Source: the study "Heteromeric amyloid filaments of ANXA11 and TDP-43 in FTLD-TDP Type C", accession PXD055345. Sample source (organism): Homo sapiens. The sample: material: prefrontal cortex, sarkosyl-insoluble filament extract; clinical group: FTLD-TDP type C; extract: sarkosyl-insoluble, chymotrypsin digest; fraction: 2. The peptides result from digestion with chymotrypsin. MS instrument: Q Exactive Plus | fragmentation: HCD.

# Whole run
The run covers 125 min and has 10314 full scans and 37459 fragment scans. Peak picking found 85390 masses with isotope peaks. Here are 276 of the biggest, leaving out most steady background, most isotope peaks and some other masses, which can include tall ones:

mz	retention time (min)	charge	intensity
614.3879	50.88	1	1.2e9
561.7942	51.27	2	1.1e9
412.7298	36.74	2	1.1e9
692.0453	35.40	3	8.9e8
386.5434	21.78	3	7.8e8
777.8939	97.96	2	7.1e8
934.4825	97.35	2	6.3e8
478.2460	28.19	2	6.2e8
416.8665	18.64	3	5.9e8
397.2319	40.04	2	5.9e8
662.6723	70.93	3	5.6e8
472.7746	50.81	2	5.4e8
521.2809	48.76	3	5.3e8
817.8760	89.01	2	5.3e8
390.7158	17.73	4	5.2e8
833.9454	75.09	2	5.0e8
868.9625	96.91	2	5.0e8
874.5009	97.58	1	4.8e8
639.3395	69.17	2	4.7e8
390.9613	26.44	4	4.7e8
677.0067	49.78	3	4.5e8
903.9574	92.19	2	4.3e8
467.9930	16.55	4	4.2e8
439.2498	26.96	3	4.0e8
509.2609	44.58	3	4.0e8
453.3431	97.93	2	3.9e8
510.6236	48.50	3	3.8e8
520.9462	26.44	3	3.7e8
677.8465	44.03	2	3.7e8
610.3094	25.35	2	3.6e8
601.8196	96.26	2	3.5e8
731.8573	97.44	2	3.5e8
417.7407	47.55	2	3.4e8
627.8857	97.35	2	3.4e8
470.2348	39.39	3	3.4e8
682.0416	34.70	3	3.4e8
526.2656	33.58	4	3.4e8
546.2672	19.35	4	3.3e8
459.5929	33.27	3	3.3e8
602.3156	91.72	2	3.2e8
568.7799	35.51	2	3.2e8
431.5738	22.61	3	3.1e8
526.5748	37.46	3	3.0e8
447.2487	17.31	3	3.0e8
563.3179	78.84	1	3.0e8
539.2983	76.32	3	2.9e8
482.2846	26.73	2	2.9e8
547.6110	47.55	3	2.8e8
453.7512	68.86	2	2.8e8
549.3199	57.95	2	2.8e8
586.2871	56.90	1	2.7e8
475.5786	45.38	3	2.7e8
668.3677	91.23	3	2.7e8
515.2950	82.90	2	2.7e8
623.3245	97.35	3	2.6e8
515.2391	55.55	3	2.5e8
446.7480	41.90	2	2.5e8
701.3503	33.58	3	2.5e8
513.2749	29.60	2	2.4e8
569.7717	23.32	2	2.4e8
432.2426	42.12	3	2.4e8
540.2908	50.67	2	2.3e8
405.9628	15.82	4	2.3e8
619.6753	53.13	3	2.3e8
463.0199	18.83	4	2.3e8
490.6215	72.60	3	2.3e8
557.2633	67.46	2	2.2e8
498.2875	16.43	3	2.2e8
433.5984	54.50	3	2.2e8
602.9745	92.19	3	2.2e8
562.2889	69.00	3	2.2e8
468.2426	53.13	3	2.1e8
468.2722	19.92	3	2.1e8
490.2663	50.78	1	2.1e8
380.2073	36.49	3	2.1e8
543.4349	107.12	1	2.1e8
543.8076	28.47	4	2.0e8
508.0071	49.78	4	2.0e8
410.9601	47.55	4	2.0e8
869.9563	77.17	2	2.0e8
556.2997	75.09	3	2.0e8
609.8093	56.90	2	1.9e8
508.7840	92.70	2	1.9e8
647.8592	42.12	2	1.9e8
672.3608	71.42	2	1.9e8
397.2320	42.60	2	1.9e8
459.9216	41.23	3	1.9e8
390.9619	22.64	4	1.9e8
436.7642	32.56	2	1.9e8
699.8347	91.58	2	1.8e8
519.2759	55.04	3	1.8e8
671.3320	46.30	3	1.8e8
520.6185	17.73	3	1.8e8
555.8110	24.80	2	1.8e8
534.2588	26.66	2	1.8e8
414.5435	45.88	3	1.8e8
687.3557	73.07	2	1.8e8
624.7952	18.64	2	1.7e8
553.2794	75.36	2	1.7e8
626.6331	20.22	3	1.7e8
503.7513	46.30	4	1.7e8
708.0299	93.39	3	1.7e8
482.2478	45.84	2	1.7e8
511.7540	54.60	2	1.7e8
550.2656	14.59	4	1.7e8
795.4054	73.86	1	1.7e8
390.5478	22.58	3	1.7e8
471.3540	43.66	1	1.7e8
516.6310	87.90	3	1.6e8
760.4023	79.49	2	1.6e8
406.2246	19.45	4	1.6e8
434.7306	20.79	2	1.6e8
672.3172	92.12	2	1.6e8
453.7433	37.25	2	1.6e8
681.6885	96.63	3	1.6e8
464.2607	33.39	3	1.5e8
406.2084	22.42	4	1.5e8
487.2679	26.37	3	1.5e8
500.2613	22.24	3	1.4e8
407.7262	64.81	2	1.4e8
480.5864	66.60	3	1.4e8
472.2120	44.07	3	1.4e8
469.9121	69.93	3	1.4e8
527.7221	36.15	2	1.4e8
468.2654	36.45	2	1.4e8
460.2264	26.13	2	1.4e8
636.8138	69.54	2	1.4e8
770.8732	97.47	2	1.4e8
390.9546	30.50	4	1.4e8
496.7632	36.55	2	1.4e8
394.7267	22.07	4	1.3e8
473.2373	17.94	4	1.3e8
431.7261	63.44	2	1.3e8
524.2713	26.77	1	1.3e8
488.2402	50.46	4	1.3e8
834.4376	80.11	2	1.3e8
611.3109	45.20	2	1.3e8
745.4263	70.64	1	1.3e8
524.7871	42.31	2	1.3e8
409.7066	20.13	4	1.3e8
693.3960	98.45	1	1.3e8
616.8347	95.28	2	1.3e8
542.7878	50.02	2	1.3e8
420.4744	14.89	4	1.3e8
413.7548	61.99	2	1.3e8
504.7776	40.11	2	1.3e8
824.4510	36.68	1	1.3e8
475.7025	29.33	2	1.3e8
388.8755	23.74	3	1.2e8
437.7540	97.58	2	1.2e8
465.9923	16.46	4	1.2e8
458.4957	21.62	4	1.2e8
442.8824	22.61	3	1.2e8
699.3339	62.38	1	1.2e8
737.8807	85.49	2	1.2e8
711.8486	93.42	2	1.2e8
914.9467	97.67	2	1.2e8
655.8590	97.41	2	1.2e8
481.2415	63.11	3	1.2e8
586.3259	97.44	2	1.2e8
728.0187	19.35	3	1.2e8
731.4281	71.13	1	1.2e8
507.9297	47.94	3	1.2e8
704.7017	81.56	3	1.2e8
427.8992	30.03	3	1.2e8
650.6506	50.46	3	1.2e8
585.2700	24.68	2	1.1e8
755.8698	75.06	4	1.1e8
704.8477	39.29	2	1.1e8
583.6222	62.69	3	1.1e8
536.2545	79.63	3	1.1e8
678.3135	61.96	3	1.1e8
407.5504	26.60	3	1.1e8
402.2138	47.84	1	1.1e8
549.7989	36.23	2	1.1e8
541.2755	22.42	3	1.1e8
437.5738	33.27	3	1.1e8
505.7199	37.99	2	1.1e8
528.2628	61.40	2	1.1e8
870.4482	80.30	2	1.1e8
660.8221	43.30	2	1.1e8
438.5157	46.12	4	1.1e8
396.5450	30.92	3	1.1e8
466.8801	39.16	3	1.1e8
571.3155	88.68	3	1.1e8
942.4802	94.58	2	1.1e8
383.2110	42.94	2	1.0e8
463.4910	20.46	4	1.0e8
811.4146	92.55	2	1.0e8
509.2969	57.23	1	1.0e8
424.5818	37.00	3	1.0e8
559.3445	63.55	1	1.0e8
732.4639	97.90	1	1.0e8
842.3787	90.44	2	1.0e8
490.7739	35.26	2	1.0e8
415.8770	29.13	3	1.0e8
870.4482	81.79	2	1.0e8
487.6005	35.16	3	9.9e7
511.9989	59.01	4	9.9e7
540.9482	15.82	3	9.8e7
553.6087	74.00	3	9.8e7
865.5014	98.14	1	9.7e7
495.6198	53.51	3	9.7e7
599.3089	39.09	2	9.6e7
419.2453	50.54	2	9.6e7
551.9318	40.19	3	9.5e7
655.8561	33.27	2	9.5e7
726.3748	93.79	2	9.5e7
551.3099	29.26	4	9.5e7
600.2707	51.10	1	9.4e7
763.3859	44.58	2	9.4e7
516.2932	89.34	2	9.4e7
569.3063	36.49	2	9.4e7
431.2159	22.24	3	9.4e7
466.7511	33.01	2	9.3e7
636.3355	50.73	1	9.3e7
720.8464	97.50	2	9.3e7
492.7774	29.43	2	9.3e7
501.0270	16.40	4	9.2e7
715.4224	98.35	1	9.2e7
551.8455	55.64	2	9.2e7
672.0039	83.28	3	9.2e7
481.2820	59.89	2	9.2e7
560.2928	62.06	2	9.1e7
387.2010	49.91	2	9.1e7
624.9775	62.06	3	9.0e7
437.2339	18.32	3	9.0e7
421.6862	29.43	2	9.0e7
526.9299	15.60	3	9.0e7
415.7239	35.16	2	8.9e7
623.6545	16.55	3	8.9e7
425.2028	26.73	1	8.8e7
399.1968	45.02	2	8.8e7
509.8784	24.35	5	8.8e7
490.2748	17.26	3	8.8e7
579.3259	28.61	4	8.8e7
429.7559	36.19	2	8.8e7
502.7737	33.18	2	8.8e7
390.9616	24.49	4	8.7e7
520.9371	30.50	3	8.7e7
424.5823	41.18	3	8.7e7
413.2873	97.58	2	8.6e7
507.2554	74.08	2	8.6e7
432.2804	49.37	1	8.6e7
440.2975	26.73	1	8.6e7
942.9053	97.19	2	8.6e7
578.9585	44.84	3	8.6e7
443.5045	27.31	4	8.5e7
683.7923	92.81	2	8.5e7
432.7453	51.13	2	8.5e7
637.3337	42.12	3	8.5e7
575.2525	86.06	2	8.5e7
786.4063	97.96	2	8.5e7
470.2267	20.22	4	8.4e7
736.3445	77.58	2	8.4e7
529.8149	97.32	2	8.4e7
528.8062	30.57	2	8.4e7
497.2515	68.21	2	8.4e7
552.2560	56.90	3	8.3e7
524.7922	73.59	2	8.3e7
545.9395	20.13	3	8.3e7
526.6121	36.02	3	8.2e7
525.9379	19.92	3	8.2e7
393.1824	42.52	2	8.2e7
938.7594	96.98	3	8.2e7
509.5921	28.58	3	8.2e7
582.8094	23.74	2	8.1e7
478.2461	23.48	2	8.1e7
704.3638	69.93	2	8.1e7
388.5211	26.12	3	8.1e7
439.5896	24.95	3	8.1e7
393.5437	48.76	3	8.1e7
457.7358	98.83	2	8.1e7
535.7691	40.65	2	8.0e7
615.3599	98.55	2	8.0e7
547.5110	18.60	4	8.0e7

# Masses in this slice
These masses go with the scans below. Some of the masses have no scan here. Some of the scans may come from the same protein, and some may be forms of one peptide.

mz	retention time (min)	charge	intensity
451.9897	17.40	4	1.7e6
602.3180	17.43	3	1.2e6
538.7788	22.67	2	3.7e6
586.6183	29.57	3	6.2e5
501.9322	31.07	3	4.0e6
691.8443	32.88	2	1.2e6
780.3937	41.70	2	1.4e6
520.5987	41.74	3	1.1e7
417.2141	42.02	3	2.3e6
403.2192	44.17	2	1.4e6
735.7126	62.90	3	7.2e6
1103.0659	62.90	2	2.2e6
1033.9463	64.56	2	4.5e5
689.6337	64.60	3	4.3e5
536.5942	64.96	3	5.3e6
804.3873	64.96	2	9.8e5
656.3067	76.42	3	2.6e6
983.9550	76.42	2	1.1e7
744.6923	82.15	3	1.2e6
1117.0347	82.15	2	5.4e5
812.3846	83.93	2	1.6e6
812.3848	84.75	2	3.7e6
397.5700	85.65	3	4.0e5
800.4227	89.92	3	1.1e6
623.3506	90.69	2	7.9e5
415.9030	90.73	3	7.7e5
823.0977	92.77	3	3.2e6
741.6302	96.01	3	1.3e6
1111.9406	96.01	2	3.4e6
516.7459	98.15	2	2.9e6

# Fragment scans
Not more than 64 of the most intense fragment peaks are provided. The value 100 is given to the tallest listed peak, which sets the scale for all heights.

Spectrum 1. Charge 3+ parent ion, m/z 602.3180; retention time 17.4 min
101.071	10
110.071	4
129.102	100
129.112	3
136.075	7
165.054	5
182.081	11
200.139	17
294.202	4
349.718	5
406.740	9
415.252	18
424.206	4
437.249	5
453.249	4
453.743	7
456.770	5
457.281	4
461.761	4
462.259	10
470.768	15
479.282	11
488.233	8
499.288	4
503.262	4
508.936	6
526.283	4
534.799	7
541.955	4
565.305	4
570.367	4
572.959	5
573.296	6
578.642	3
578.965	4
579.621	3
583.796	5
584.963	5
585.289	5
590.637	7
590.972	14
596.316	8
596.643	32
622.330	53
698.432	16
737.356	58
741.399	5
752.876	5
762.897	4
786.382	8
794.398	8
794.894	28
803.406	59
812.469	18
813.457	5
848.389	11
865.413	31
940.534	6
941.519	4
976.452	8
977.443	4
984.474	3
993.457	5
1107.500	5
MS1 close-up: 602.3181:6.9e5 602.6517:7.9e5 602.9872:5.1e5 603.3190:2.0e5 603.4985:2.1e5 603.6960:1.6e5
Likeliest peptide: AKTRLQNQQN[Deamidated]GQRVY
Match probability: 99%
Runners-up: -
Peak assignments: immonium Q at 101.071, immonium R at 129.112, immonium Y at 136.075, y1 at 182.081, b2 at 200.139, b6(2+) at 349.718, b7(2+) at 406.740, y3 at 437.249, b4 at 457.281, b8-18(2+) at 461.761, b8-17(2+) at 462.259, b8(2+) at 470.768, b9-17(2+) at 526.283, b9(2+) at 534.799, y4 at 565.305, b5 at 570.367, b10-17(2+) at 583.796, precursor-18(3+) at 596.316, precursor-17(3+) at 596.643, y5 at 622.330, b6 at 698.432, y6 at 737.356, y12(2+) at 752.876, b13(2+) at 762.897, y13-18(2+) at 794.398, y13-17(2+) at 794.894, y13(2+) at 803.406, b7 at 812.469, y7-17 at 848.389, y7 at 865.413, b8 at 940.534, y8-17 at 976.452, y8 at 993.457, y9 at 1107.500

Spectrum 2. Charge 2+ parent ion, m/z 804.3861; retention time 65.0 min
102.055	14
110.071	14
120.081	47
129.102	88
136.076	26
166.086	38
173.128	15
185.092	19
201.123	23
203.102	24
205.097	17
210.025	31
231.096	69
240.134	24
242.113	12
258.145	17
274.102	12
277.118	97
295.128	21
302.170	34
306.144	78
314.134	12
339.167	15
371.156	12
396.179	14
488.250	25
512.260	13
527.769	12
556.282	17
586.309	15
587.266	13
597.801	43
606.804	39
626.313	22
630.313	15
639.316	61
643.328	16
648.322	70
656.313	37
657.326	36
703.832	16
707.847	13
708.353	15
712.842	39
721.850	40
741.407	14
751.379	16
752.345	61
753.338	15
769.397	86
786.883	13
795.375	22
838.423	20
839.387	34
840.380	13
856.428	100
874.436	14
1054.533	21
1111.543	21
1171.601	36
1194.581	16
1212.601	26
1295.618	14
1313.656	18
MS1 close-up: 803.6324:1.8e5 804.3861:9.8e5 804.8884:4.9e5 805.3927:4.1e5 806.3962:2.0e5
Likeliest peptide: KEGFGHLSPTGTTEF
Match probability: 99%
Runners-up: -
Peak assignments: immonium E at 102.055, immonium H at 110.071, immonium F at 120.081, y1 at 166.086, int. LS-28 at 173.128, int. SP at 185.092, int. LS at 201.123, int. TT at 203.102, int. GF at 205.097, int. TE at 231.096, b2-18 at 240.134, b2 at 258.145, y2-18 at 277.118, y2 at 295.128, y3 at 396.179, b10(2+) at 527.769, b11(2+) at 556.282, int. PTGTTE at 587.266, b12-18(2+) at 597.801, b12(2+) at 606.804, b13-18(2+) at 648.322, b6 at 656.313, b13(2+) at 657.326, b14-18(2+) at 712.842, b14(2+) at 721.850, a7 at 741.407, b7-18 at 751.379, y7 at 752.345, b7 at 769.397, precursor-18(2+) at 795.375, b8-18 at 838.423, y8 at 839.387, b8 at 856.428, b10 at 1054.533, b11 at 1111.543, b12-18 at 1194.581, b12 at 1212.601, b13 at 1313.656

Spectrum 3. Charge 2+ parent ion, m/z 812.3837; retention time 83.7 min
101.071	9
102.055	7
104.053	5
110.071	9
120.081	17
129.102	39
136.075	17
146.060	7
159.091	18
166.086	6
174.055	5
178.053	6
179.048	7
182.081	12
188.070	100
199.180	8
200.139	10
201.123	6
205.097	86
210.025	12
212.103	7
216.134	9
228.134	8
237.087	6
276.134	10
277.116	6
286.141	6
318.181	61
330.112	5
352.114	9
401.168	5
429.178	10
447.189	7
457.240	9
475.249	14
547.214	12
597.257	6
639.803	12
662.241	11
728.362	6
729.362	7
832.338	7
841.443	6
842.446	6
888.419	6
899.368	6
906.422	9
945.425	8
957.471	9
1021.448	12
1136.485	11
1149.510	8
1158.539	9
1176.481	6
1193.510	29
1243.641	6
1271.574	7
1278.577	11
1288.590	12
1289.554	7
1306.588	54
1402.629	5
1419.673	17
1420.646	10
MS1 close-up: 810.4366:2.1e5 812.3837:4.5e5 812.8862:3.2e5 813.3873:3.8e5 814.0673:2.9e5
Likeliest peptide: SKASTPNGYDN[Deamidated]GIIW
Match probability: 95%
Runners-up: -
Peak assignments: immonium Y at 136.075, immonium W at 159.091, int. KA at 200.139, y1 at 205.097, int. PN at 212.103, b2 at 216.134, int. STP at 286.141, y2 at 318.181, int. DN[Deamidated]GI at 401.168, b5-18 at 457.240, b5 at 475.249, int. PNGYD at 547.214, b12(2+) at 597.257, int. PNGYDN[Deamidated] at 662.241, b9-18 at 888.419, b9 at 906.422, b10 at 1021.448, b11 at 1136.485, y10 at 1149.510, b12-17 at 1176.481, b12 at 1193.510, b13-18 at 1288.590, b13-17 at 1289.554, b13 at 1306.588, b14-17 at 1402.629, b14 at 1419.673

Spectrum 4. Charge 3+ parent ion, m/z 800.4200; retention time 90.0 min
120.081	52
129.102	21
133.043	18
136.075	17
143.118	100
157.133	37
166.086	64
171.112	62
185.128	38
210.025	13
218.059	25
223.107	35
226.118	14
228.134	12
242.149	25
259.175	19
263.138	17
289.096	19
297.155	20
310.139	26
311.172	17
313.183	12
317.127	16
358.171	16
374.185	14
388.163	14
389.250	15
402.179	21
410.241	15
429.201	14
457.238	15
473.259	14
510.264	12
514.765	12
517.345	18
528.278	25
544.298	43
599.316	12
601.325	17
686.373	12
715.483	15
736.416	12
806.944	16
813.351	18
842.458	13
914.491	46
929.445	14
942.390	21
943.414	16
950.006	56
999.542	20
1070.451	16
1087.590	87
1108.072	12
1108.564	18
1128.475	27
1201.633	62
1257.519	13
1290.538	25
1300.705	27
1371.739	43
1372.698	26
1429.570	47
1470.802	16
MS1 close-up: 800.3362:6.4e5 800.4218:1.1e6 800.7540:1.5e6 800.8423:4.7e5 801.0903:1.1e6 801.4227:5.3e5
Likeliest peptide: LAGC[Carbamidomethyl]VAGSAAAVAVNPC[Carbamidomethyl]DVVKTRL
Match probability: 99%
Runners-up: -
Peak assignments: immonium C(cam) at 133.043, int. VA-28 at 143.118, a2 at 157.133, int. VA at 171.112, b2 at 185.128, int. GC[Carbamidomethyl] at 218.059, int. VAG at 228.134, b3 at 242.149, y4(2+) at 259.175, int. AGC[Carbamidomethyl] at 289.096, int. VNP at 311.172, int. GC[Carbamidomethyl]V at 317.127, a4 at 374.185, int. AGC[Carbamidomethyl]V at 388.163, y3 at 389.250, b4 at 402.179, y4 at 517.345, y9(2+) at 544.298, y10(2+) at 601.325, y12(2+) at 686.373, y6 at 715.483, y15(2+) at 806.944, y16(2+) at 842.458, y18(2+) at 914.491, b11 at 929.445, y19(2+) at 950.006, y20(2+) at 999.542, y9 at 1087.590, y22(2+) at 1108.072, y22(2+) M+1 at 1108.564, y10 at 1201.633, y11 at 1300.705, y12 at 1371.739, y13 at 1470.802

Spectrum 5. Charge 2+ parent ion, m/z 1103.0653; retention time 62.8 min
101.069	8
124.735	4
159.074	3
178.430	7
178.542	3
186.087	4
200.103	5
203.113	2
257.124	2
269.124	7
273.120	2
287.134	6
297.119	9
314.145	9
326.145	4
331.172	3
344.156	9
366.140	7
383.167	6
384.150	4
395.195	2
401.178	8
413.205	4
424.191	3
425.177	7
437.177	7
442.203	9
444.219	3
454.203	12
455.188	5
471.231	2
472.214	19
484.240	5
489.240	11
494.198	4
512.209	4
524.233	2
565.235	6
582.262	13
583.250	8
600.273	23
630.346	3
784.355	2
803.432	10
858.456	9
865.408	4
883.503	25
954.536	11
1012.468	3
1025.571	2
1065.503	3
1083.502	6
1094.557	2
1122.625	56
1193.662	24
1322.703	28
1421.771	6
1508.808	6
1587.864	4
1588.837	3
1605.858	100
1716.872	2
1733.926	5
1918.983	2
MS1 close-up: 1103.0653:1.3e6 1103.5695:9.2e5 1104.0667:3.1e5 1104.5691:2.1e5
Likeliest peptide: SAQGGAQPSVEAPAAPRPTATQL
Match probability: 99%
Runners-up: -
Peak assignments: immonium Q at 101.069, b2 at 159.074, int. QG at 186.087, int. AQ at 200.103, int. AQG at 257.124, b3-18 at 269.124, b3 at 287.134, int. AQGG at 314.145, b4-18 at 326.145, b4 at 344.156, b5-18 at 383.167, b5-17 at 384.150, b5 at 401.178, int. PSVE at 413.205, a6 at 444.219, b6-18 at 454.203, b6-17 at 455.188, b6 at 472.214, int. PSVEA at 484.240, b7-18 at 582.262, b7-17 at 583.250, b7 at 600.273, y6 at 630.346, b9 at 784.355, y16(2+) at 803.432, y17-18(2+) at 858.456, b10-18 at 865.408, y8 at 883.503, y9 at 954.536, b11 at 1012.468, y10 at 1025.571, b12-18 at 1065.503, b12 at 1083.502, precursor-17(2+) at 1094.557, y11 at 1122.625, y12 at 1193.662, y13 at 1322.703, y14 at 1421.771, y15 at 1508.808, y16-17 at 1588.837, y16 at 1605.858, y17 at 1733.926, y20 at 1918.983

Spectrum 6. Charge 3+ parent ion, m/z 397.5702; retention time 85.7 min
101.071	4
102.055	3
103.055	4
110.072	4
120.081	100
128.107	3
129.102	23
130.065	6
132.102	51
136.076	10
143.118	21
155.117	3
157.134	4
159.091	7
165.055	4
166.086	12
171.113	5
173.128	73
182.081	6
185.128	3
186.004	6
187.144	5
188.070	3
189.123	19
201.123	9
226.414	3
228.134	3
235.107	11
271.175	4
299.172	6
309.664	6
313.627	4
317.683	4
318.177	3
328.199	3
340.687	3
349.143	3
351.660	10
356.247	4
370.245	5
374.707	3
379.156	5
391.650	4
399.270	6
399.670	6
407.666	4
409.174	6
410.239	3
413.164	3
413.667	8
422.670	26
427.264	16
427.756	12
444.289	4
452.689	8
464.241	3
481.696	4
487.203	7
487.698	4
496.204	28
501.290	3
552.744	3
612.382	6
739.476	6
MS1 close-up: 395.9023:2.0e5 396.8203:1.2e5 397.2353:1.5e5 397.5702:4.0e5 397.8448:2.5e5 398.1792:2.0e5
Likeliest peptide: unidentified

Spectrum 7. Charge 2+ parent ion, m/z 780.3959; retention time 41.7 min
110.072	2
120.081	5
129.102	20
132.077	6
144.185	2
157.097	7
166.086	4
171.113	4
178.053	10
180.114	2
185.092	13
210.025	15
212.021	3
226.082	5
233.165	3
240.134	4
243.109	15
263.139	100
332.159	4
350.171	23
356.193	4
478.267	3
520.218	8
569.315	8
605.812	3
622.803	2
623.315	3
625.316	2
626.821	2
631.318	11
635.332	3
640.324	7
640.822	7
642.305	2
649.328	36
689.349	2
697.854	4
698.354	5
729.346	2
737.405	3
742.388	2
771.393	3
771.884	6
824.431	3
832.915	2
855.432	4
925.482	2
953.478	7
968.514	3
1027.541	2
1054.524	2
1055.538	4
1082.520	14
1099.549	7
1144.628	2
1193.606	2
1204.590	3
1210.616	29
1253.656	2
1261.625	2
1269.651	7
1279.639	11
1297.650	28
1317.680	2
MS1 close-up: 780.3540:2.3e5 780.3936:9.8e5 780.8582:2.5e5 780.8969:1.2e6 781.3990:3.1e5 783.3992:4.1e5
Likeliest peptide: NQLGRPASEEKSPF
Match probability: 99%
Runners-up: -
Peak assignments: immonium F at 120.081, int. SP-28 at 157.097, y1 at 166.086, int. LG at 171.113, int. SP at 185.092, b2-17 at 226.082, b2 at 243.109, y2 at 263.139, y3-18 at 332.159, y3 at 350.171, b3 at 356.193, y4 at 478.267, b5 at 569.315, b11(2+) at 605.812, b12-18(2+) at 640.324, b12-18(2+) M+1 at 640.822, int. PASEEK at 642.305, b12(2+) at 649.328, b13(2+) at 697.854, b13(2+) M+1 at 698.354, b7 at 737.405, precursor-18(2+) at 771.393, precursor-17(2+) at 771.884, b8 at 824.431, a9 at 925.482, b9 at 953.478, a10 at 1054.524, b10 at 1082.520, y11 at 1204.590, b11 at 1210.616, a12 at 1269.651, b12-18 at 1279.639, b12 at 1297.650, y12 at 1317.680

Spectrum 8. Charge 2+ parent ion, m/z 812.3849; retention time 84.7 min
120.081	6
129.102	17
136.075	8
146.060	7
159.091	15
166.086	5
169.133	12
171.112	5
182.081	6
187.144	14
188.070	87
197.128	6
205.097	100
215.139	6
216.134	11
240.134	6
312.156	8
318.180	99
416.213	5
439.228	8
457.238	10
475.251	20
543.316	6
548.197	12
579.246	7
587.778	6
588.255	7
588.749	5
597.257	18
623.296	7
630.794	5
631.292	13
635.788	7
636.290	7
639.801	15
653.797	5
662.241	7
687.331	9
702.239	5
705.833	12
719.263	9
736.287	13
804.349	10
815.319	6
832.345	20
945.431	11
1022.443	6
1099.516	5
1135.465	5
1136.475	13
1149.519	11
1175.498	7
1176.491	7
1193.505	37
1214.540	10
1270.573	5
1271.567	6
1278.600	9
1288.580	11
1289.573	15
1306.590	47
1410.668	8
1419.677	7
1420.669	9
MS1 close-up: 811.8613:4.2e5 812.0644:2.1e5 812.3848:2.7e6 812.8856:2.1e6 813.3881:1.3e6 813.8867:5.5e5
The same precursor as scan 3. A modification may sit on another residue here, which would move the fragments between the two sites. Recurring here: scan 3's b11, b12, b12(2+), b13, b14, y1, y2 and y10.
Likeliest peptide: SKASTPN[Deamidated]GYDNGIIW
Match probability: 95%
Runners-up: -
Peak assignments: immonium Y at 136.075, immonium W at 159.091, int. GI at 171.112, y1 at 205.097, b2 at 216.134, y2 at 318.180, b5-18 at 457.238, b5 at 475.251, int. PN[Deamidated]GYD at 548.197, b12-18(2+) at 588.255, b12(2+) at 597.257, b13(2+) at 653.797, int. PN[Deamidated]GYDN at 662.241, b7 at 687.331, b10 at 1022.443, b11 at 1136.475, y10 at 1149.519, b12-18 at 1175.498, b12-18 M+1 at 1176.491, b12 at 1193.505, a13 at 1278.600, b13-18 at 1288.580, b13-17 at 1289.573, b13 at 1306.590, b14 at 1419.677, b14 M+1 at 1420.669

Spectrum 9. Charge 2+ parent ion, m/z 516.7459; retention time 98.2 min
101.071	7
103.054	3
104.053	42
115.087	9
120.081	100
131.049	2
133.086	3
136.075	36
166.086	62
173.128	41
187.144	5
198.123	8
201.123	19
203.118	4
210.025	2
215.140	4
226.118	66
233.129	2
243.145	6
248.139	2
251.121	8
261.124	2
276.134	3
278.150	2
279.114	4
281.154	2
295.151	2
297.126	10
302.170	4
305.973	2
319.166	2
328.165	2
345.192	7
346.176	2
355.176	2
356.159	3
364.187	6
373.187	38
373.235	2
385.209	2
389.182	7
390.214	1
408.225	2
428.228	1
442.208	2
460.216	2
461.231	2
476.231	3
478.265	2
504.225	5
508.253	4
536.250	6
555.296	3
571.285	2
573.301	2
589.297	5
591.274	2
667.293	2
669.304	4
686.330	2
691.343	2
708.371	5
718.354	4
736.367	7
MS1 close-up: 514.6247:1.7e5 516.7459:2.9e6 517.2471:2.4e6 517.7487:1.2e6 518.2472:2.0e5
Likeliest peptide: SLYPQFMF
Match probability: 99%
Runners-up: -
Peak assignments: immonium Q at 101.071, immonium M at 104.053, immonium F at 120.081, immonium Y at 136.075, y1 at 166.086, a2 at 173.128, int. PQ-28 at 198.123, b2 at 201.123, int. PQ at 226.118, int. YP-28 at 233.129, int. QF-28 at 248.139, int. YP at 261.124, int. QF at 276.134, y2-18 at 279.114, y2 at 297.126, b3-18 at 346.176, b3 at 364.187, int. PQF at 373.187, int. YPQ at 389.182, int. PQFM at 504.225, int. YPQF at 536.250, b5-18 at 571.285, b5 at 589.297, y5 at 669.304, a6 at 708.371, b6-18 at 718.354, b6 at 736.367

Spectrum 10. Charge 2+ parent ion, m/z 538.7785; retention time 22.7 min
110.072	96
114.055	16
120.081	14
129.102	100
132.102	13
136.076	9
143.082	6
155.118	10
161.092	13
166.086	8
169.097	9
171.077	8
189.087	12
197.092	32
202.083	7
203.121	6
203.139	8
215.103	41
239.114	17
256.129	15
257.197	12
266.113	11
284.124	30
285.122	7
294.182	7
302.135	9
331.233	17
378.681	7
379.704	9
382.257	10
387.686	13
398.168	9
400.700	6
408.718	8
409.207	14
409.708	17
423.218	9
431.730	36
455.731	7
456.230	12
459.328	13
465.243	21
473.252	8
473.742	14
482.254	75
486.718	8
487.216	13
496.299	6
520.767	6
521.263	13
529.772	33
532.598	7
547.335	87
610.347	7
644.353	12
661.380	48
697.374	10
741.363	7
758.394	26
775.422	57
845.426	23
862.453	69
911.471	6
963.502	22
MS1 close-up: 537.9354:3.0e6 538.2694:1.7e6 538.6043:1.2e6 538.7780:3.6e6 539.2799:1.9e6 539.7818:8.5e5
Likeliest peptide: [Acetyl]-ATSNNPRKF
Match probability: 99%
Runners-up: -
Peak assignments: b1 at 114.055, immonium F at 120.081, int. TS-28 at 161.092, y1 at 166.086, int. TS-18 at 171.077, int. TS at 189.087, b2-18 at 197.092, int. SN at 202.083, b2 at 215.103, b3-18 at 284.124, y2 at 294.182, b3 at 302.135, y6-17(2+) at 379.704, int. PRK at 382.257, b4-18 at 398.168, y7-17(2+) at 423.218, y7(2+) at 431.730, y8-18(2+) at 473.252, y8-17(2+) at 473.742, y8(2+) at 482.254, int. NPRK at 496.299, precursor-18(2+) at 529.772, y4 at 547.335, y5-17 at 644.353, y5 at 661.380, y6-17 at 758.394, y6 at 775.422, y7-17 at 845.426, y7 at 862.453, b8 at 911.471, y8 at 963.502

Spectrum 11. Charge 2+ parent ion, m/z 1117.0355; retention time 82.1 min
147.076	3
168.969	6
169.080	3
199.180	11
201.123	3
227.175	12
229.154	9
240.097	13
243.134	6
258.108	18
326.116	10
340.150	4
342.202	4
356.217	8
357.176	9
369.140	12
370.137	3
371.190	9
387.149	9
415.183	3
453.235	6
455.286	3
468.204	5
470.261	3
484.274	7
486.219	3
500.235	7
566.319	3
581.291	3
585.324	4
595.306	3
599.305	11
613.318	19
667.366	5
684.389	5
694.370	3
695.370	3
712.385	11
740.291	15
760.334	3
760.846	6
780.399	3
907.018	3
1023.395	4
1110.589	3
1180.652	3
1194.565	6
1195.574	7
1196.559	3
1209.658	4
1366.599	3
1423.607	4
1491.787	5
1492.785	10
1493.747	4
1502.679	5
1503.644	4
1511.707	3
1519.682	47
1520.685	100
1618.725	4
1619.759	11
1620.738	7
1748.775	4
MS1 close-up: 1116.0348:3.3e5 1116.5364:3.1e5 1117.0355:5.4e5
Likeliest peptide: LLEQEVPGSRVGPEPTTDC[Carbamidomethyl]F with an M+2 precursor
Match probability: 90%
Runners-up: -
Peak assignments: a2 at 199.180, b2 at 227.175, y2 at 326.116, b3 at 356.217, int. QEV at 357.176, int. EQE-18 at 369.140, int. LEQ at 371.190, int. EQE at 387.149, int. PTTD at 415.183, b4 at 484.274, int. EQEV at 486.219, int. LEQE at 500.235, a5 at 585.324, b5-18 at 595.306, b5 at 613.318, a6 at 684.389, b6-18 at 694.370, b6-18 M+1 at 695.370, b6 at 712.385, y6 at 740.291, b14 at 1491.787, b14 M+1 at 1492.785, y14 at 1519.682, y14 M+1 at 1520.685

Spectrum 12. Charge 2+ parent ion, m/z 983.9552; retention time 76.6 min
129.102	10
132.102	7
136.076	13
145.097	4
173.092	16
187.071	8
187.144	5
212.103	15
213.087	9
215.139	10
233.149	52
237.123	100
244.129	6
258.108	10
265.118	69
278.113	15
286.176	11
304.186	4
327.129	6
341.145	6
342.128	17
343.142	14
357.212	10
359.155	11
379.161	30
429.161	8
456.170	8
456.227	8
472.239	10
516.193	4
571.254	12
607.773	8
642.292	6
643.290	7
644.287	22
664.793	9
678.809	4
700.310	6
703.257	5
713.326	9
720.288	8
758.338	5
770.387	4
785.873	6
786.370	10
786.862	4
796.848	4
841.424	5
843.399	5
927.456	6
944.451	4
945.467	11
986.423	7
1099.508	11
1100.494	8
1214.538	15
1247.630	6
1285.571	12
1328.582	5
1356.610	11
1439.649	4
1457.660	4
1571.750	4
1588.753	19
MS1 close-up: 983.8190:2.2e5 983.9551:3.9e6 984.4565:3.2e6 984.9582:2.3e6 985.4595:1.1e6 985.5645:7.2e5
Likeliest peptide: TYNPDESSKPNMIDAATL
Match probability: 90%
Runners-up: -
Peak assignments: y1 at 132.102, immonium Y at 136.076, int. AT-28 at 145.097, int. AT at 173.092, int. DA at 187.071, int. NP at 212.103, int. PD at 213.087, y2-18 at 215.139, y2 at 233.149, a2 at 237.123, int. AAT at 244.129, int. DAA at 258.108, b2 at 265.118, int. YN at 278.113, y3-18 at 286.176, y3 at 304.186, int. NPD at 327.129, int. PDE at 342.128, int. PNM at 343.142, y4-18 at 357.212, int. DAAT at 359.155, b3 at 379.161, int. PDES at 429.161, int. NPDE at 456.170, int. PNMI at 456.227, y5-18 at 472.239, int. PDESS at 516.193, int. PNMID at 571.254, int. PNMIDA at 642.292, int. PDESSK at 644.287, b6-17 at 703.257, b6 at 720.288, y15-18(2+) at 785.873, y15-17(2+) at 786.370, b14(2+) at 796.848, y9-18 at 927.456, y9 at 945.467, y12 at 1247.630, y15 at 1588.753

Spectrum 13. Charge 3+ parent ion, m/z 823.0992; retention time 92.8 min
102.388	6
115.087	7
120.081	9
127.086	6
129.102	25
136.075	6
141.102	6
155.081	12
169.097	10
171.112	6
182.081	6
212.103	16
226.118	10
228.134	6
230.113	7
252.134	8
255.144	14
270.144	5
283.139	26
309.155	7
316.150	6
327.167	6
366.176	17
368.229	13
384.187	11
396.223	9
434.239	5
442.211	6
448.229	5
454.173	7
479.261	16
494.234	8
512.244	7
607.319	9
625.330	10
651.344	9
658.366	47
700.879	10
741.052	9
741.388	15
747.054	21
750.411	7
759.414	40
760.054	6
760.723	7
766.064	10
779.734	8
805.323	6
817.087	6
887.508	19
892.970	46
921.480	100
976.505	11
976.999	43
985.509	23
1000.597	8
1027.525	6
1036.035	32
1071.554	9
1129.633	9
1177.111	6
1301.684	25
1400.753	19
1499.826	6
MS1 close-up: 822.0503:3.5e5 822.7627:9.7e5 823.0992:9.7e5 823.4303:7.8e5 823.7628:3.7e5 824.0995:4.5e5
Likeliest peptide: IGGPATQGPGMVVGDELKTPIRSW with an M+1 precursor
Match probability: 99%
Runners-up: -
Peak assignments: int. GP-28 at 127.086, int. PA-28 at 141.102, int. GP at 155.081, int. PA at 169.097, b2 at 171.112, int. GGP at 212.103, int. GPA at 226.118, b3 at 228.134, int. TQ at 230.113, int. PAT-18 at 252.134, int. PAT at 270.144, int. QGP at 283.139, int. GPAT at 327.167, a5 at 368.229, int. TQGP at 384.187, b5 at 396.223, y3 at 448.229, b6-18 at 479.261, b7-18 at 607.319, b7 at 625.330, y11(2+) at 651.344, y5 at 658.366, y12(2+) at 700.879, y21(3+) at 747.054, y13(2+) at 750.411, y6 at 759.414, y22(3+) at 766.064, precursor-17(3+) at 817.087, y7 at 887.508, y16(2+) at 892.970, y17(2+) at 921.480, y18-18(2+) at 976.505, y18-17(2+) at 976.999, y18(2+) at 985.509, y8 at 1000.597, y19-17(2+) at 1027.525, y19(2+) at 1036.035, y20(2+) at 1071.554, y9 at 1129.633, y23(2+) at 1177.111, y11 at 1301.684, y12 at 1400.753, y13 at 1499.826

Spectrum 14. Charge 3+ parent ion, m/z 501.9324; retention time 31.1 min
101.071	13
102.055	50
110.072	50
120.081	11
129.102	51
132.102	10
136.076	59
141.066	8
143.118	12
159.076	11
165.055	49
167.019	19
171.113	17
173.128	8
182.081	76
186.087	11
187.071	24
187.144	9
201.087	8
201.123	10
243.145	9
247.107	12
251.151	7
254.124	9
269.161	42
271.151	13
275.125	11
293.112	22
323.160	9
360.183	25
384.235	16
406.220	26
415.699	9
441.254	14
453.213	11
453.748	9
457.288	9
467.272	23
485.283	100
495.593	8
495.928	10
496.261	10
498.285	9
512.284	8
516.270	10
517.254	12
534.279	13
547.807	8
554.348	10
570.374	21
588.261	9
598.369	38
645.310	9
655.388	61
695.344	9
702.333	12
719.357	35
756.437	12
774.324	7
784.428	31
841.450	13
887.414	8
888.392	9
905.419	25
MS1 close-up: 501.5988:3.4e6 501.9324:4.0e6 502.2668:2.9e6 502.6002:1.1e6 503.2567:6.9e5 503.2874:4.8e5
Likeliest peptide: NRLTIGEGQQHHL with an M+1 precursor
Match probability: 99%
Runners-up: -
Peak assignments: immonium Q at 101.071, immonium E at 102.055, immonium H at 110.072, y1 at 132.102, int. IG-28 at 143.118, int. GE-28 at 159.076, int. IG at 171.113, int. GQ at 186.087, int. GE at 187.071, b4(2+) at 243.145, y2-18 at 251.151, b2-17 at 254.124, y2 at 269.161, b2 at 271.151, int. HH at 275.125, y5-17(2+) at 323.160, y6(2+) at 360.183, b3 at 384.235, y3 at 406.220, y7-18(2+) at 415.699, y8(2+) at 453.213, a4 at 457.288, b4-18 at 467.272, b4 at 485.283, precursor-18(3+) at 495.593, precursor-17(3+) at 495.928, precursor-17(3+) M+1 at 496.261, y4-18 at 516.270, y4-17 at 517.254, y4 at 534.279, a5 at 570.374, b5 at 598.369, y5-17 at 645.310, b6 at 655.388, y6-17 at 702.333, y6 at 719.357, a7 at 756.437, b7 at 784.428, b8 at 841.450, y8-18 at 887.414, y8-17 at 888.392, y8 at 905.419

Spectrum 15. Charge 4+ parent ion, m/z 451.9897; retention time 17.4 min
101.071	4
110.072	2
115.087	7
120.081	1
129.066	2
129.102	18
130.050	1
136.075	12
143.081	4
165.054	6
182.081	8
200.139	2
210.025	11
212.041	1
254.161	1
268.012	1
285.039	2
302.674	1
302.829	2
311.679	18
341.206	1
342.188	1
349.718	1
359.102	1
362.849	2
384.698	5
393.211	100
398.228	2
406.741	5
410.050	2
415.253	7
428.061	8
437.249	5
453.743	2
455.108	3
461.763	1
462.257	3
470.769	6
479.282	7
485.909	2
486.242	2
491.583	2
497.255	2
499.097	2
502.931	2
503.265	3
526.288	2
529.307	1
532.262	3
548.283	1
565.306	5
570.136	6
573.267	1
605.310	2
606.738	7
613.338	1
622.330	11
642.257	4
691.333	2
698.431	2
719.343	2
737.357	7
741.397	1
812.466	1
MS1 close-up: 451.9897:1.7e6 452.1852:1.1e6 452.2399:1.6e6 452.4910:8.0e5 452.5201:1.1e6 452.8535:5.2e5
Same neutral mass as scan 1, at another charge and at about the same time. Recurring here: scan 1's b7, b7(2+), b8(2+), y1, y3, y4, y5 and y6.
Likeliest peptide: AKTRLQNQQN[Deamidated]GQRVY
Match probability: 98%
Runners-up: -
Peak assignments: immonium Q at 101.071, immonium Y at 136.075, y1 at 182.081, b2 at 200.139, b6-17(2+) at 341.206, int. GQR at 342.188, b6(2+) at 349.718, b7-17(2+) at 398.228, b7(2+) at 406.741, y3 at 437.249, b8-18(2+) at 461.763, b8-17(2+) at 462.257, b8(2+) at 470.769, b9-17(2+) at 526.288, y4-17 at 548.283, y4 at 565.306, y5 at 622.330, b6 at 698.431, y6 at 737.357, b7 at 812.466

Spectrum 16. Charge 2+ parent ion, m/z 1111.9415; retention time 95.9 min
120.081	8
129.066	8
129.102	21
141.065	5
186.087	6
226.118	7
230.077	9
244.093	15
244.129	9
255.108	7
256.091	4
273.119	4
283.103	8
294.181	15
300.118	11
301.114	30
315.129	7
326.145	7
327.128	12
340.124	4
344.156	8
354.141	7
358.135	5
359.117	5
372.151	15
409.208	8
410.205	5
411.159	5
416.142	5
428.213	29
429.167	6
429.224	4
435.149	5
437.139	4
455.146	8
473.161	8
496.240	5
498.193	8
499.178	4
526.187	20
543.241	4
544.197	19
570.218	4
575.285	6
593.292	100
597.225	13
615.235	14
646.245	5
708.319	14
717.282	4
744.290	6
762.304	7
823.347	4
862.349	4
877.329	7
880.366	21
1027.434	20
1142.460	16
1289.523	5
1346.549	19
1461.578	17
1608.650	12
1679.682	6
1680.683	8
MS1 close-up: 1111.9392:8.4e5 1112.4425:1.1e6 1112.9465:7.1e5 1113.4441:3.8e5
Likeliest peptide: AGGDAGDAFDGFDFGDDPSDKF
Match probability: 99%
Runners-up: -
Peak assignments: immonium F at 120.081, b2 at 129.066, b3 at 186.087, int. GGD at 230.077, int. GDA at 244.093, int. DK at 244.129, a4 at 273.119, b4-18 at 283.103, y2 at 294.181, int. DPS at 300.118, b4 at 301.114, int. AGDA at 315.129, a5 at 344.156, b5-18 at 354.141, int. DAGD at 359.117, b5 at 372.151, y3 at 409.208, b6-18 at 411.159, int. PSDK at 428.213, int. DGFD at 435.149, y4 at 496.240, b7-18 at 526.187, b7 at 544.197, y5-18 at 575.285, y5 at 593.292, b8-18 at 597.225, b8 at 615.235, y6 at 708.319, b9-18 at 744.290, b9 at 762.304, y7 at 823.347, y8-18 at 862.349, b10 at 877.329, y8 at 880.366, y9 at 1027.434, y10 at 1142.460, y11 at 1289.523, y12 at 1346.549, y13 at 1461.578, y14 at 1608.650, y15 at 1679.682, y15 M+1 at 1680.683

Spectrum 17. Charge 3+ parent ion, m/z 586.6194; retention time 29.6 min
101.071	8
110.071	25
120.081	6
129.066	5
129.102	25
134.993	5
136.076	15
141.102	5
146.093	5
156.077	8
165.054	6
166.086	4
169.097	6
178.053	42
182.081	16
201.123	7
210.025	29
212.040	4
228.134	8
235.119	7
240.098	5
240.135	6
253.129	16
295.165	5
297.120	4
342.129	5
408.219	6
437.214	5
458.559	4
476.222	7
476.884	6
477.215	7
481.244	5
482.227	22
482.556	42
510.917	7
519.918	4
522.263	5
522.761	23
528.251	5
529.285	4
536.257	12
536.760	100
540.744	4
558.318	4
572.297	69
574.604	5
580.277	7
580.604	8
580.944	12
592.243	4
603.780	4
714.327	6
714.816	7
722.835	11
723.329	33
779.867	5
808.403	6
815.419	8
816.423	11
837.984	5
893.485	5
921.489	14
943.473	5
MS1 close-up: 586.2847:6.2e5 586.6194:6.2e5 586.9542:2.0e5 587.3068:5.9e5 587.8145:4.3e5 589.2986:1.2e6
Likeliest peptide: QQGAHSTGSSRLHDLY with an M+1 precursor
Match probability: 60%
Runners-up: -
Peak assignments: a1 at 101.071, immonium H at 110.071, immonium Y at 136.076, y1 at 182.081, b2-17 at 240.098, y2 at 295.165, b3-17 at 297.120, b11-17(2+) at 540.744, precursor-18(3+) at 580.277, precursor-17(3+) at 580.604, b6-17 at 592.243, b14-18(2+) at 722.835, b14-17(2+) at 723.329, b15-17(2+) at 779.867, y6 at 816.423

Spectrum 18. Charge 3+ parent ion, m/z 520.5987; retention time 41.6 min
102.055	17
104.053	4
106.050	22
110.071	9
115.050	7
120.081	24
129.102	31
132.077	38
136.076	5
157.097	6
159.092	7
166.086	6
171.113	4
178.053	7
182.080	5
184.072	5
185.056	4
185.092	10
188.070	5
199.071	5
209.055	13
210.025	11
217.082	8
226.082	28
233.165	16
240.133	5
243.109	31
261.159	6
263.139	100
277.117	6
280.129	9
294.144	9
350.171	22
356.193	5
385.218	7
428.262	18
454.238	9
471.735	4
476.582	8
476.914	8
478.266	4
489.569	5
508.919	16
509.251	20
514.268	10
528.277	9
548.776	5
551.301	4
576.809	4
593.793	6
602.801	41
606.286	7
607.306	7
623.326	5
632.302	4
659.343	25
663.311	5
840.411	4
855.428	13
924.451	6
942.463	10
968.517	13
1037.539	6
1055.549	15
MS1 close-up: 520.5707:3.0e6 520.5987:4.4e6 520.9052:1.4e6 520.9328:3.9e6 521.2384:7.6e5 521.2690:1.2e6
Same neutral mass as scan 7, in a different charge state and at about the same time. Shared peaks include scan 7's b2, b3, y1, y2, y3 and y4.
Likeliest peptide: NQLGRPASEEKSPF
Match probability: 99%
Runners-up: -
Peak assignments: immonium E at 102.055, immonium F at 120.081, y1 at 166.086, b2-17 at 226.082, b2 at 243.109, y2 at 263.139, y3 at 350.171, b3 at 356.193, y4 at 478.266, b5-18 at 551.301, y11-18(2+) at 593.793, y11(2+) at 602.801, y5 at 607.306, y12(2+) at 659.343

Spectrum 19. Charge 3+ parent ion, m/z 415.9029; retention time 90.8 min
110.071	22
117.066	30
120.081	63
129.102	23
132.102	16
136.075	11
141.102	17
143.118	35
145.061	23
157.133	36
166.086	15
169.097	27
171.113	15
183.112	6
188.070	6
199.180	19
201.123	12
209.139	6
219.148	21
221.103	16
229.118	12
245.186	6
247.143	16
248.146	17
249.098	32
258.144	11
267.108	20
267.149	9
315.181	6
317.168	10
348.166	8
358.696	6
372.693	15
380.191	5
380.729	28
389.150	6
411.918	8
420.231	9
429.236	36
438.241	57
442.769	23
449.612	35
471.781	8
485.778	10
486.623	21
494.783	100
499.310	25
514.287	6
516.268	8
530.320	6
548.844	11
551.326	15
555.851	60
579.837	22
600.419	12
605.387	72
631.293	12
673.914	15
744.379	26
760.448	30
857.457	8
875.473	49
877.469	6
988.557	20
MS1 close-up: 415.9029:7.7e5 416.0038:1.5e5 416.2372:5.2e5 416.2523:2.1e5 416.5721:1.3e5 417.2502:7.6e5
Likeliest peptide: SGILDC[Carbamidomethyl]ARKIL
Match probability: 99%
Runners-up: -
Peak assignments: a2 at 117.066, y1 at 132.102, b2 at 145.061, y2 at 245.186, b3 at 258.144, y6(2+) at 380.729, int. LDC[Carbamidomethyl] at 389.150, y7-18(2+) at 429.236, y7(2+) at 438.241, y8-18(2+) at 485.778, y8(2+) at 494.783, int. C[Carbamidomethyl]ARK at 516.268, y9(2+) at 551.326, y10(2+) at 579.837, y5 at 600.419, y6 at 760.448, y7-18 at 857.457, y7 at 875.473, y8 at 988.557

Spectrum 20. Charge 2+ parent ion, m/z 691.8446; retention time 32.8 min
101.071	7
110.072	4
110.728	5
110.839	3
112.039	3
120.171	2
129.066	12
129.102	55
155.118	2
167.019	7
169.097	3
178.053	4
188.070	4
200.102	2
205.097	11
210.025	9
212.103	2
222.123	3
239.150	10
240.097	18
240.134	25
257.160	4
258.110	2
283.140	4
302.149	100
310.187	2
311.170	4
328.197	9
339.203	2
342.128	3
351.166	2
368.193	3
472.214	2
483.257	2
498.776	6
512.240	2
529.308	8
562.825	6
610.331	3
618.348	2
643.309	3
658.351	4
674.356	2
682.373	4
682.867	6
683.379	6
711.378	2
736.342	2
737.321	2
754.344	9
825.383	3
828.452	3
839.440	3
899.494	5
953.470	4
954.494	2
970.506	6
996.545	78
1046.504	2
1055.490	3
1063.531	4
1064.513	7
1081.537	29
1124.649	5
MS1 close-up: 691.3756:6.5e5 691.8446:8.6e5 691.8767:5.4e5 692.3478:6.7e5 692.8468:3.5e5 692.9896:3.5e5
Likeliest peptide: KQAPGQTQGGQPW
Match probability: 99%
Runners-up: -
Peak assignments: immonium Q at 101.071, int. AP at 169.097, int. QA at 200.102, y1 at 205.097, b2-18 at 239.150, b2-17 at 240.134, b2 at 257.160, int. PGQ at 283.140, y2 at 302.149, b3-18 at 310.187, b3-17 at 311.170, b3 at 328.197, b6 at 610.331, a7 at 683.379, b7 at 711.378, b8 at 839.440, b10 at 953.470, y10 at 1055.490, b11-18 at 1063.531, b11-17 at 1064.513, b11 at 1081.537

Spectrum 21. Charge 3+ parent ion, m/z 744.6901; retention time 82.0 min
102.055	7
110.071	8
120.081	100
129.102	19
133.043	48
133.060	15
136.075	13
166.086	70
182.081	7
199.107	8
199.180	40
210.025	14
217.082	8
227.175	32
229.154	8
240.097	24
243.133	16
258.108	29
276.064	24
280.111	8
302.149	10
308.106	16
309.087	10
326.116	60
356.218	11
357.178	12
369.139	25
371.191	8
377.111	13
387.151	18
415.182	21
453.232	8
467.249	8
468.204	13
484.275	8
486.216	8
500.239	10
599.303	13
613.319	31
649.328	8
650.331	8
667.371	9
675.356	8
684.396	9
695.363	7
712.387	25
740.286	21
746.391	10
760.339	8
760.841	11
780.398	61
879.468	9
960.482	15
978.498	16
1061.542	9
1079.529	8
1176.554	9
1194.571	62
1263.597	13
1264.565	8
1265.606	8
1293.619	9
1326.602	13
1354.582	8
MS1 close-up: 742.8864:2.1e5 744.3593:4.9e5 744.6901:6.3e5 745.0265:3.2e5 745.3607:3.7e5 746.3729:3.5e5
Likeliest peptide: LLEQEVPGSRVGPEPTTDC[Carbamidomethyl]F with an M+1 precursor
Match probability: 90%
Runners-up: -
Peak assignments: immonium E at 102.055, immonium F at 120.081, immonium C(cam) at 133.043, y1 at 166.086, a2 at 199.180, b2 at 227.175, y2-18 at 308.106, y2 at 326.116, b3 at 356.218, int. QEV at 357.178, int. EQE-18 at 369.139, int. LEQ at 371.191, int. TDC[Carbamidomethyl] at 377.111, int. EQE at 387.151, int. PTTD at 415.182, b4-17 at 467.249, b4 at 484.275, int. EQEV at 486.216, b5 at 613.319, a6 at 684.396, b6-17 at 695.363, b6 at 712.387, y6 at 740.286, b14(2+) at 746.391, y14(2+) at 760.339, y14(2+) M+1 at 760.841

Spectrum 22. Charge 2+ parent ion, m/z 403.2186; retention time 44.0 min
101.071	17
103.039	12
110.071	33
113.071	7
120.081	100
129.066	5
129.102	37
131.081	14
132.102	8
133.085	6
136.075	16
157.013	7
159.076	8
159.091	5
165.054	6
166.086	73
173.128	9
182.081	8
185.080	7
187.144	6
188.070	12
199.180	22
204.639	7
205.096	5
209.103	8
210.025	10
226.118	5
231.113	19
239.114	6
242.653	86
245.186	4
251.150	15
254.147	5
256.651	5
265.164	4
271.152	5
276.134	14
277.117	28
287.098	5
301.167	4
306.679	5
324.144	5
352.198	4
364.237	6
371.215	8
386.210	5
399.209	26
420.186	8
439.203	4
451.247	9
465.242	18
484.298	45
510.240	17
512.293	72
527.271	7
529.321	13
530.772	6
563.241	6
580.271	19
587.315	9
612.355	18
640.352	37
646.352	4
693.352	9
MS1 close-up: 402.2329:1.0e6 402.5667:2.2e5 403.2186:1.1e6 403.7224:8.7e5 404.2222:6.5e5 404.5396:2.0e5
Likeliest peptide: GGRGAIQF
Match probability: 98%
Runners-up: -
Peak assignments: immonium Q at 101.071, immonium F at 120.081, y1 at 166.086, b6(2+) at 256.651, b3 at 271.152, y2-18 at 276.134, y2-17 at 277.117, a5 at 371.215, b5 at 399.209, a6 at 484.298, b6 at 512.293, a7 at 612.355, b7 at 640.352

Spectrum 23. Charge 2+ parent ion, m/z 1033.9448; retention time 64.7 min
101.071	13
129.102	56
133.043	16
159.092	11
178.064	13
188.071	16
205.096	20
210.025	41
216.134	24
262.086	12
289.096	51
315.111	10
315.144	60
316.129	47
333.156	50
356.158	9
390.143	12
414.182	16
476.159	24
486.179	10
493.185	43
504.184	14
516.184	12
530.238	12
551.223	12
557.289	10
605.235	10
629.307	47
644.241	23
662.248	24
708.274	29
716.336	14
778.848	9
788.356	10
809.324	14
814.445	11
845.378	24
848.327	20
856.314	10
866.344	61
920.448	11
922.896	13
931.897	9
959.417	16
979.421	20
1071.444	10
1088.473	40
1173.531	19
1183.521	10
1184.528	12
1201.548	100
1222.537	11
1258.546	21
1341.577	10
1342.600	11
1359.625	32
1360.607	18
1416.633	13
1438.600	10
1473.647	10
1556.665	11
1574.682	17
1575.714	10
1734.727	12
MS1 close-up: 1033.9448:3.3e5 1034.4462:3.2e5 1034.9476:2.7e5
Likeliest peptide: SKGPC[Carbamidomethyl]VSENEIGTGGTC[Carbamidomethyl]QW
Match probability: 98%
Runners-up: -
Peak assignments: immonium Q at 101.071, immonium C(cam) at 133.043, immonium W at 159.092, y1 at 205.096, b2 at 216.134, int. TC[Carbamidomethyl] at 262.086, int. C[Carbamidomethyl]Q at 289.096, int. GPC[Carbamidomethyl] at 315.111, y2-18 at 315.144, y2-17 at 316.129, y2 at 333.156, int. TC[Carbamidomethyl]Q at 390.143, int. GPC[Carbamidomethyl]V at 414.182, y3-17 at 476.159, y3 at 493.185, b5 at 530.238, b6 at 629.307, y6 at 708.274, b7 at 716.336, b16-18(2+) at 778.848, y7 at 809.324, b8 at 845.378, y8-18 at 848.327, y8 at 866.344, b18-18(2+) at 922.896, b18(2+) at 931.897, b9 at 959.417, y9 at 979.421, b10-17 at 1071.444, b10 at 1088.473, b11-18 at 1183.521, b11-17 at 1184.528, b11 at 1201.548, b13-17 at 1342.600, b13 at 1359.625, b14 at 1416.633, y13 at 1438.600, b15 at 1473.647, b16 at 1574.682, b17 at 1734.727

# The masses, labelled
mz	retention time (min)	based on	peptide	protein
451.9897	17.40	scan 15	AKTRLQNQQN[Deamidated]GQRVY	SLC25A22
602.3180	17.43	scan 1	AKTRLQNQQN[Deamidated]GQRVY	SLC25A22
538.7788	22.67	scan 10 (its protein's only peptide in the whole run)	[Acetyl]-ATSNNPRKF	CRTC1 (rests on one peptide)
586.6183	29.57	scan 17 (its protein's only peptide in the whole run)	QQGAHSTGSSRLHDLY with an M+1 precursor (uncertain)	MYBBP1A, if the peptide is right (rests on one peptide)
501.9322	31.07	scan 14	NRLTIGEGQQHHL with an M+1 precursor	FGG
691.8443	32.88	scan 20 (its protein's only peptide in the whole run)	KQAPGQTQGGQPW	MYBBP1A (rests on one peptide)
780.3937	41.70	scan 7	NQLGRPASEEKSPF	SLC25A22
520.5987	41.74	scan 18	NQLGRPASEEKSPF	SLC25A22
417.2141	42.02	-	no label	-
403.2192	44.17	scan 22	GGRGAIQF	SEC23A (or a close relative)
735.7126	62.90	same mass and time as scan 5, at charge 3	SAQGGAQPSVEAPAAPRPTATQL	SLC25A22
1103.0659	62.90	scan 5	SAQGGAQPSVEAPAAPRPTATQL	SLC25A22
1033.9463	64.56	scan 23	SKGPC[Carbamidomethyl]VSENEIGTGGTC[Carbamidomethyl]QW	SEC23A
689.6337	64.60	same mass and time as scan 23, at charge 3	SKGPC[Carbamidomethyl]VSENEIGTGGTC[Carbamidomethyl]QW	SEC23A
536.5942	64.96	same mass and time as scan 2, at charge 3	KEGFGHLSPTGTTEF	FGG
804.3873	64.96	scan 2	KEGFGHLSPTGTTEF	FGG
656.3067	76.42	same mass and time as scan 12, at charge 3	TYNPDESSKPNMIDAATL	FGG
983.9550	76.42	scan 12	TYNPDESSKPNMIDAATL	FGG
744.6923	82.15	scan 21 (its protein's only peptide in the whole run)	LLEQEVPGSRVGPEPTTDC[Carbamidomethyl]F with an M+1 precursor	EHD2 (rests on one peptide)
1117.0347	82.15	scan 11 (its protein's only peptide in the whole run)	LLEQEVPGSRVGPEPTTDC[Carbamidomethyl]F with an M+2 precursor	EHD2 (rests on one peptide)
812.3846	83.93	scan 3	SKASTPNGYDN[Deamidated]GIIW	FGG
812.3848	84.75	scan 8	SKASTPN[Deamidated]GYDNGIIW	FGG
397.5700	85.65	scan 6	no label	-
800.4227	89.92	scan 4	LAGC[Carbamidomethyl]VAGSAAAVAVNPC[Carbamidomethyl]DVVKTRL	SLC25A22
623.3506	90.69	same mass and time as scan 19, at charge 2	SGILDC[Carbamidomethyl]ARKIL	SLC25A22
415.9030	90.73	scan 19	SGILDC[Carbamidomethyl]ARKIL	SLC25A22
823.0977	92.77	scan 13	IGGPATQGPGMVVGDELKTPIRSW with an M+1 precursor	SEC23A
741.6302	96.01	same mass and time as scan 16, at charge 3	AGGDAGDAFDGFDFGDDPSDKF	FGG
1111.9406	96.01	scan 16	AGGDAGDAFDGFDFGDDPSDKF	FGG
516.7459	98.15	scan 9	SLYPQFMF	SEC23A (or a close relative)

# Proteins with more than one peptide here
- Scans 1, 4, 5, 7, 15, 18 and 19: 5 peptides of Mitochondrial glutamate carrier 1 (SLC25A22, Q9H936). These scans cover residues 32-46, 151-173, 212-225, 230-253 and 266-276 of its 323 residues.
- Scans 2, 3, 8, 12, 14 and 16: 5 peptides of Fibrinogen gamma chain (FGG, P02679). These scans cover residues 93-110, 238-252, 308-329, 381-395 and 416-428 of its 453 residues.
- Scans 9, 13, 22 and 23: 4 peptides of Protein transport protein Sec23A (SEC23A, Q15436). These scans cover residues 290-313, 428-446, 474-481 and 575-582 of its 765 residues. 2 of the peptides could also come from a close relative.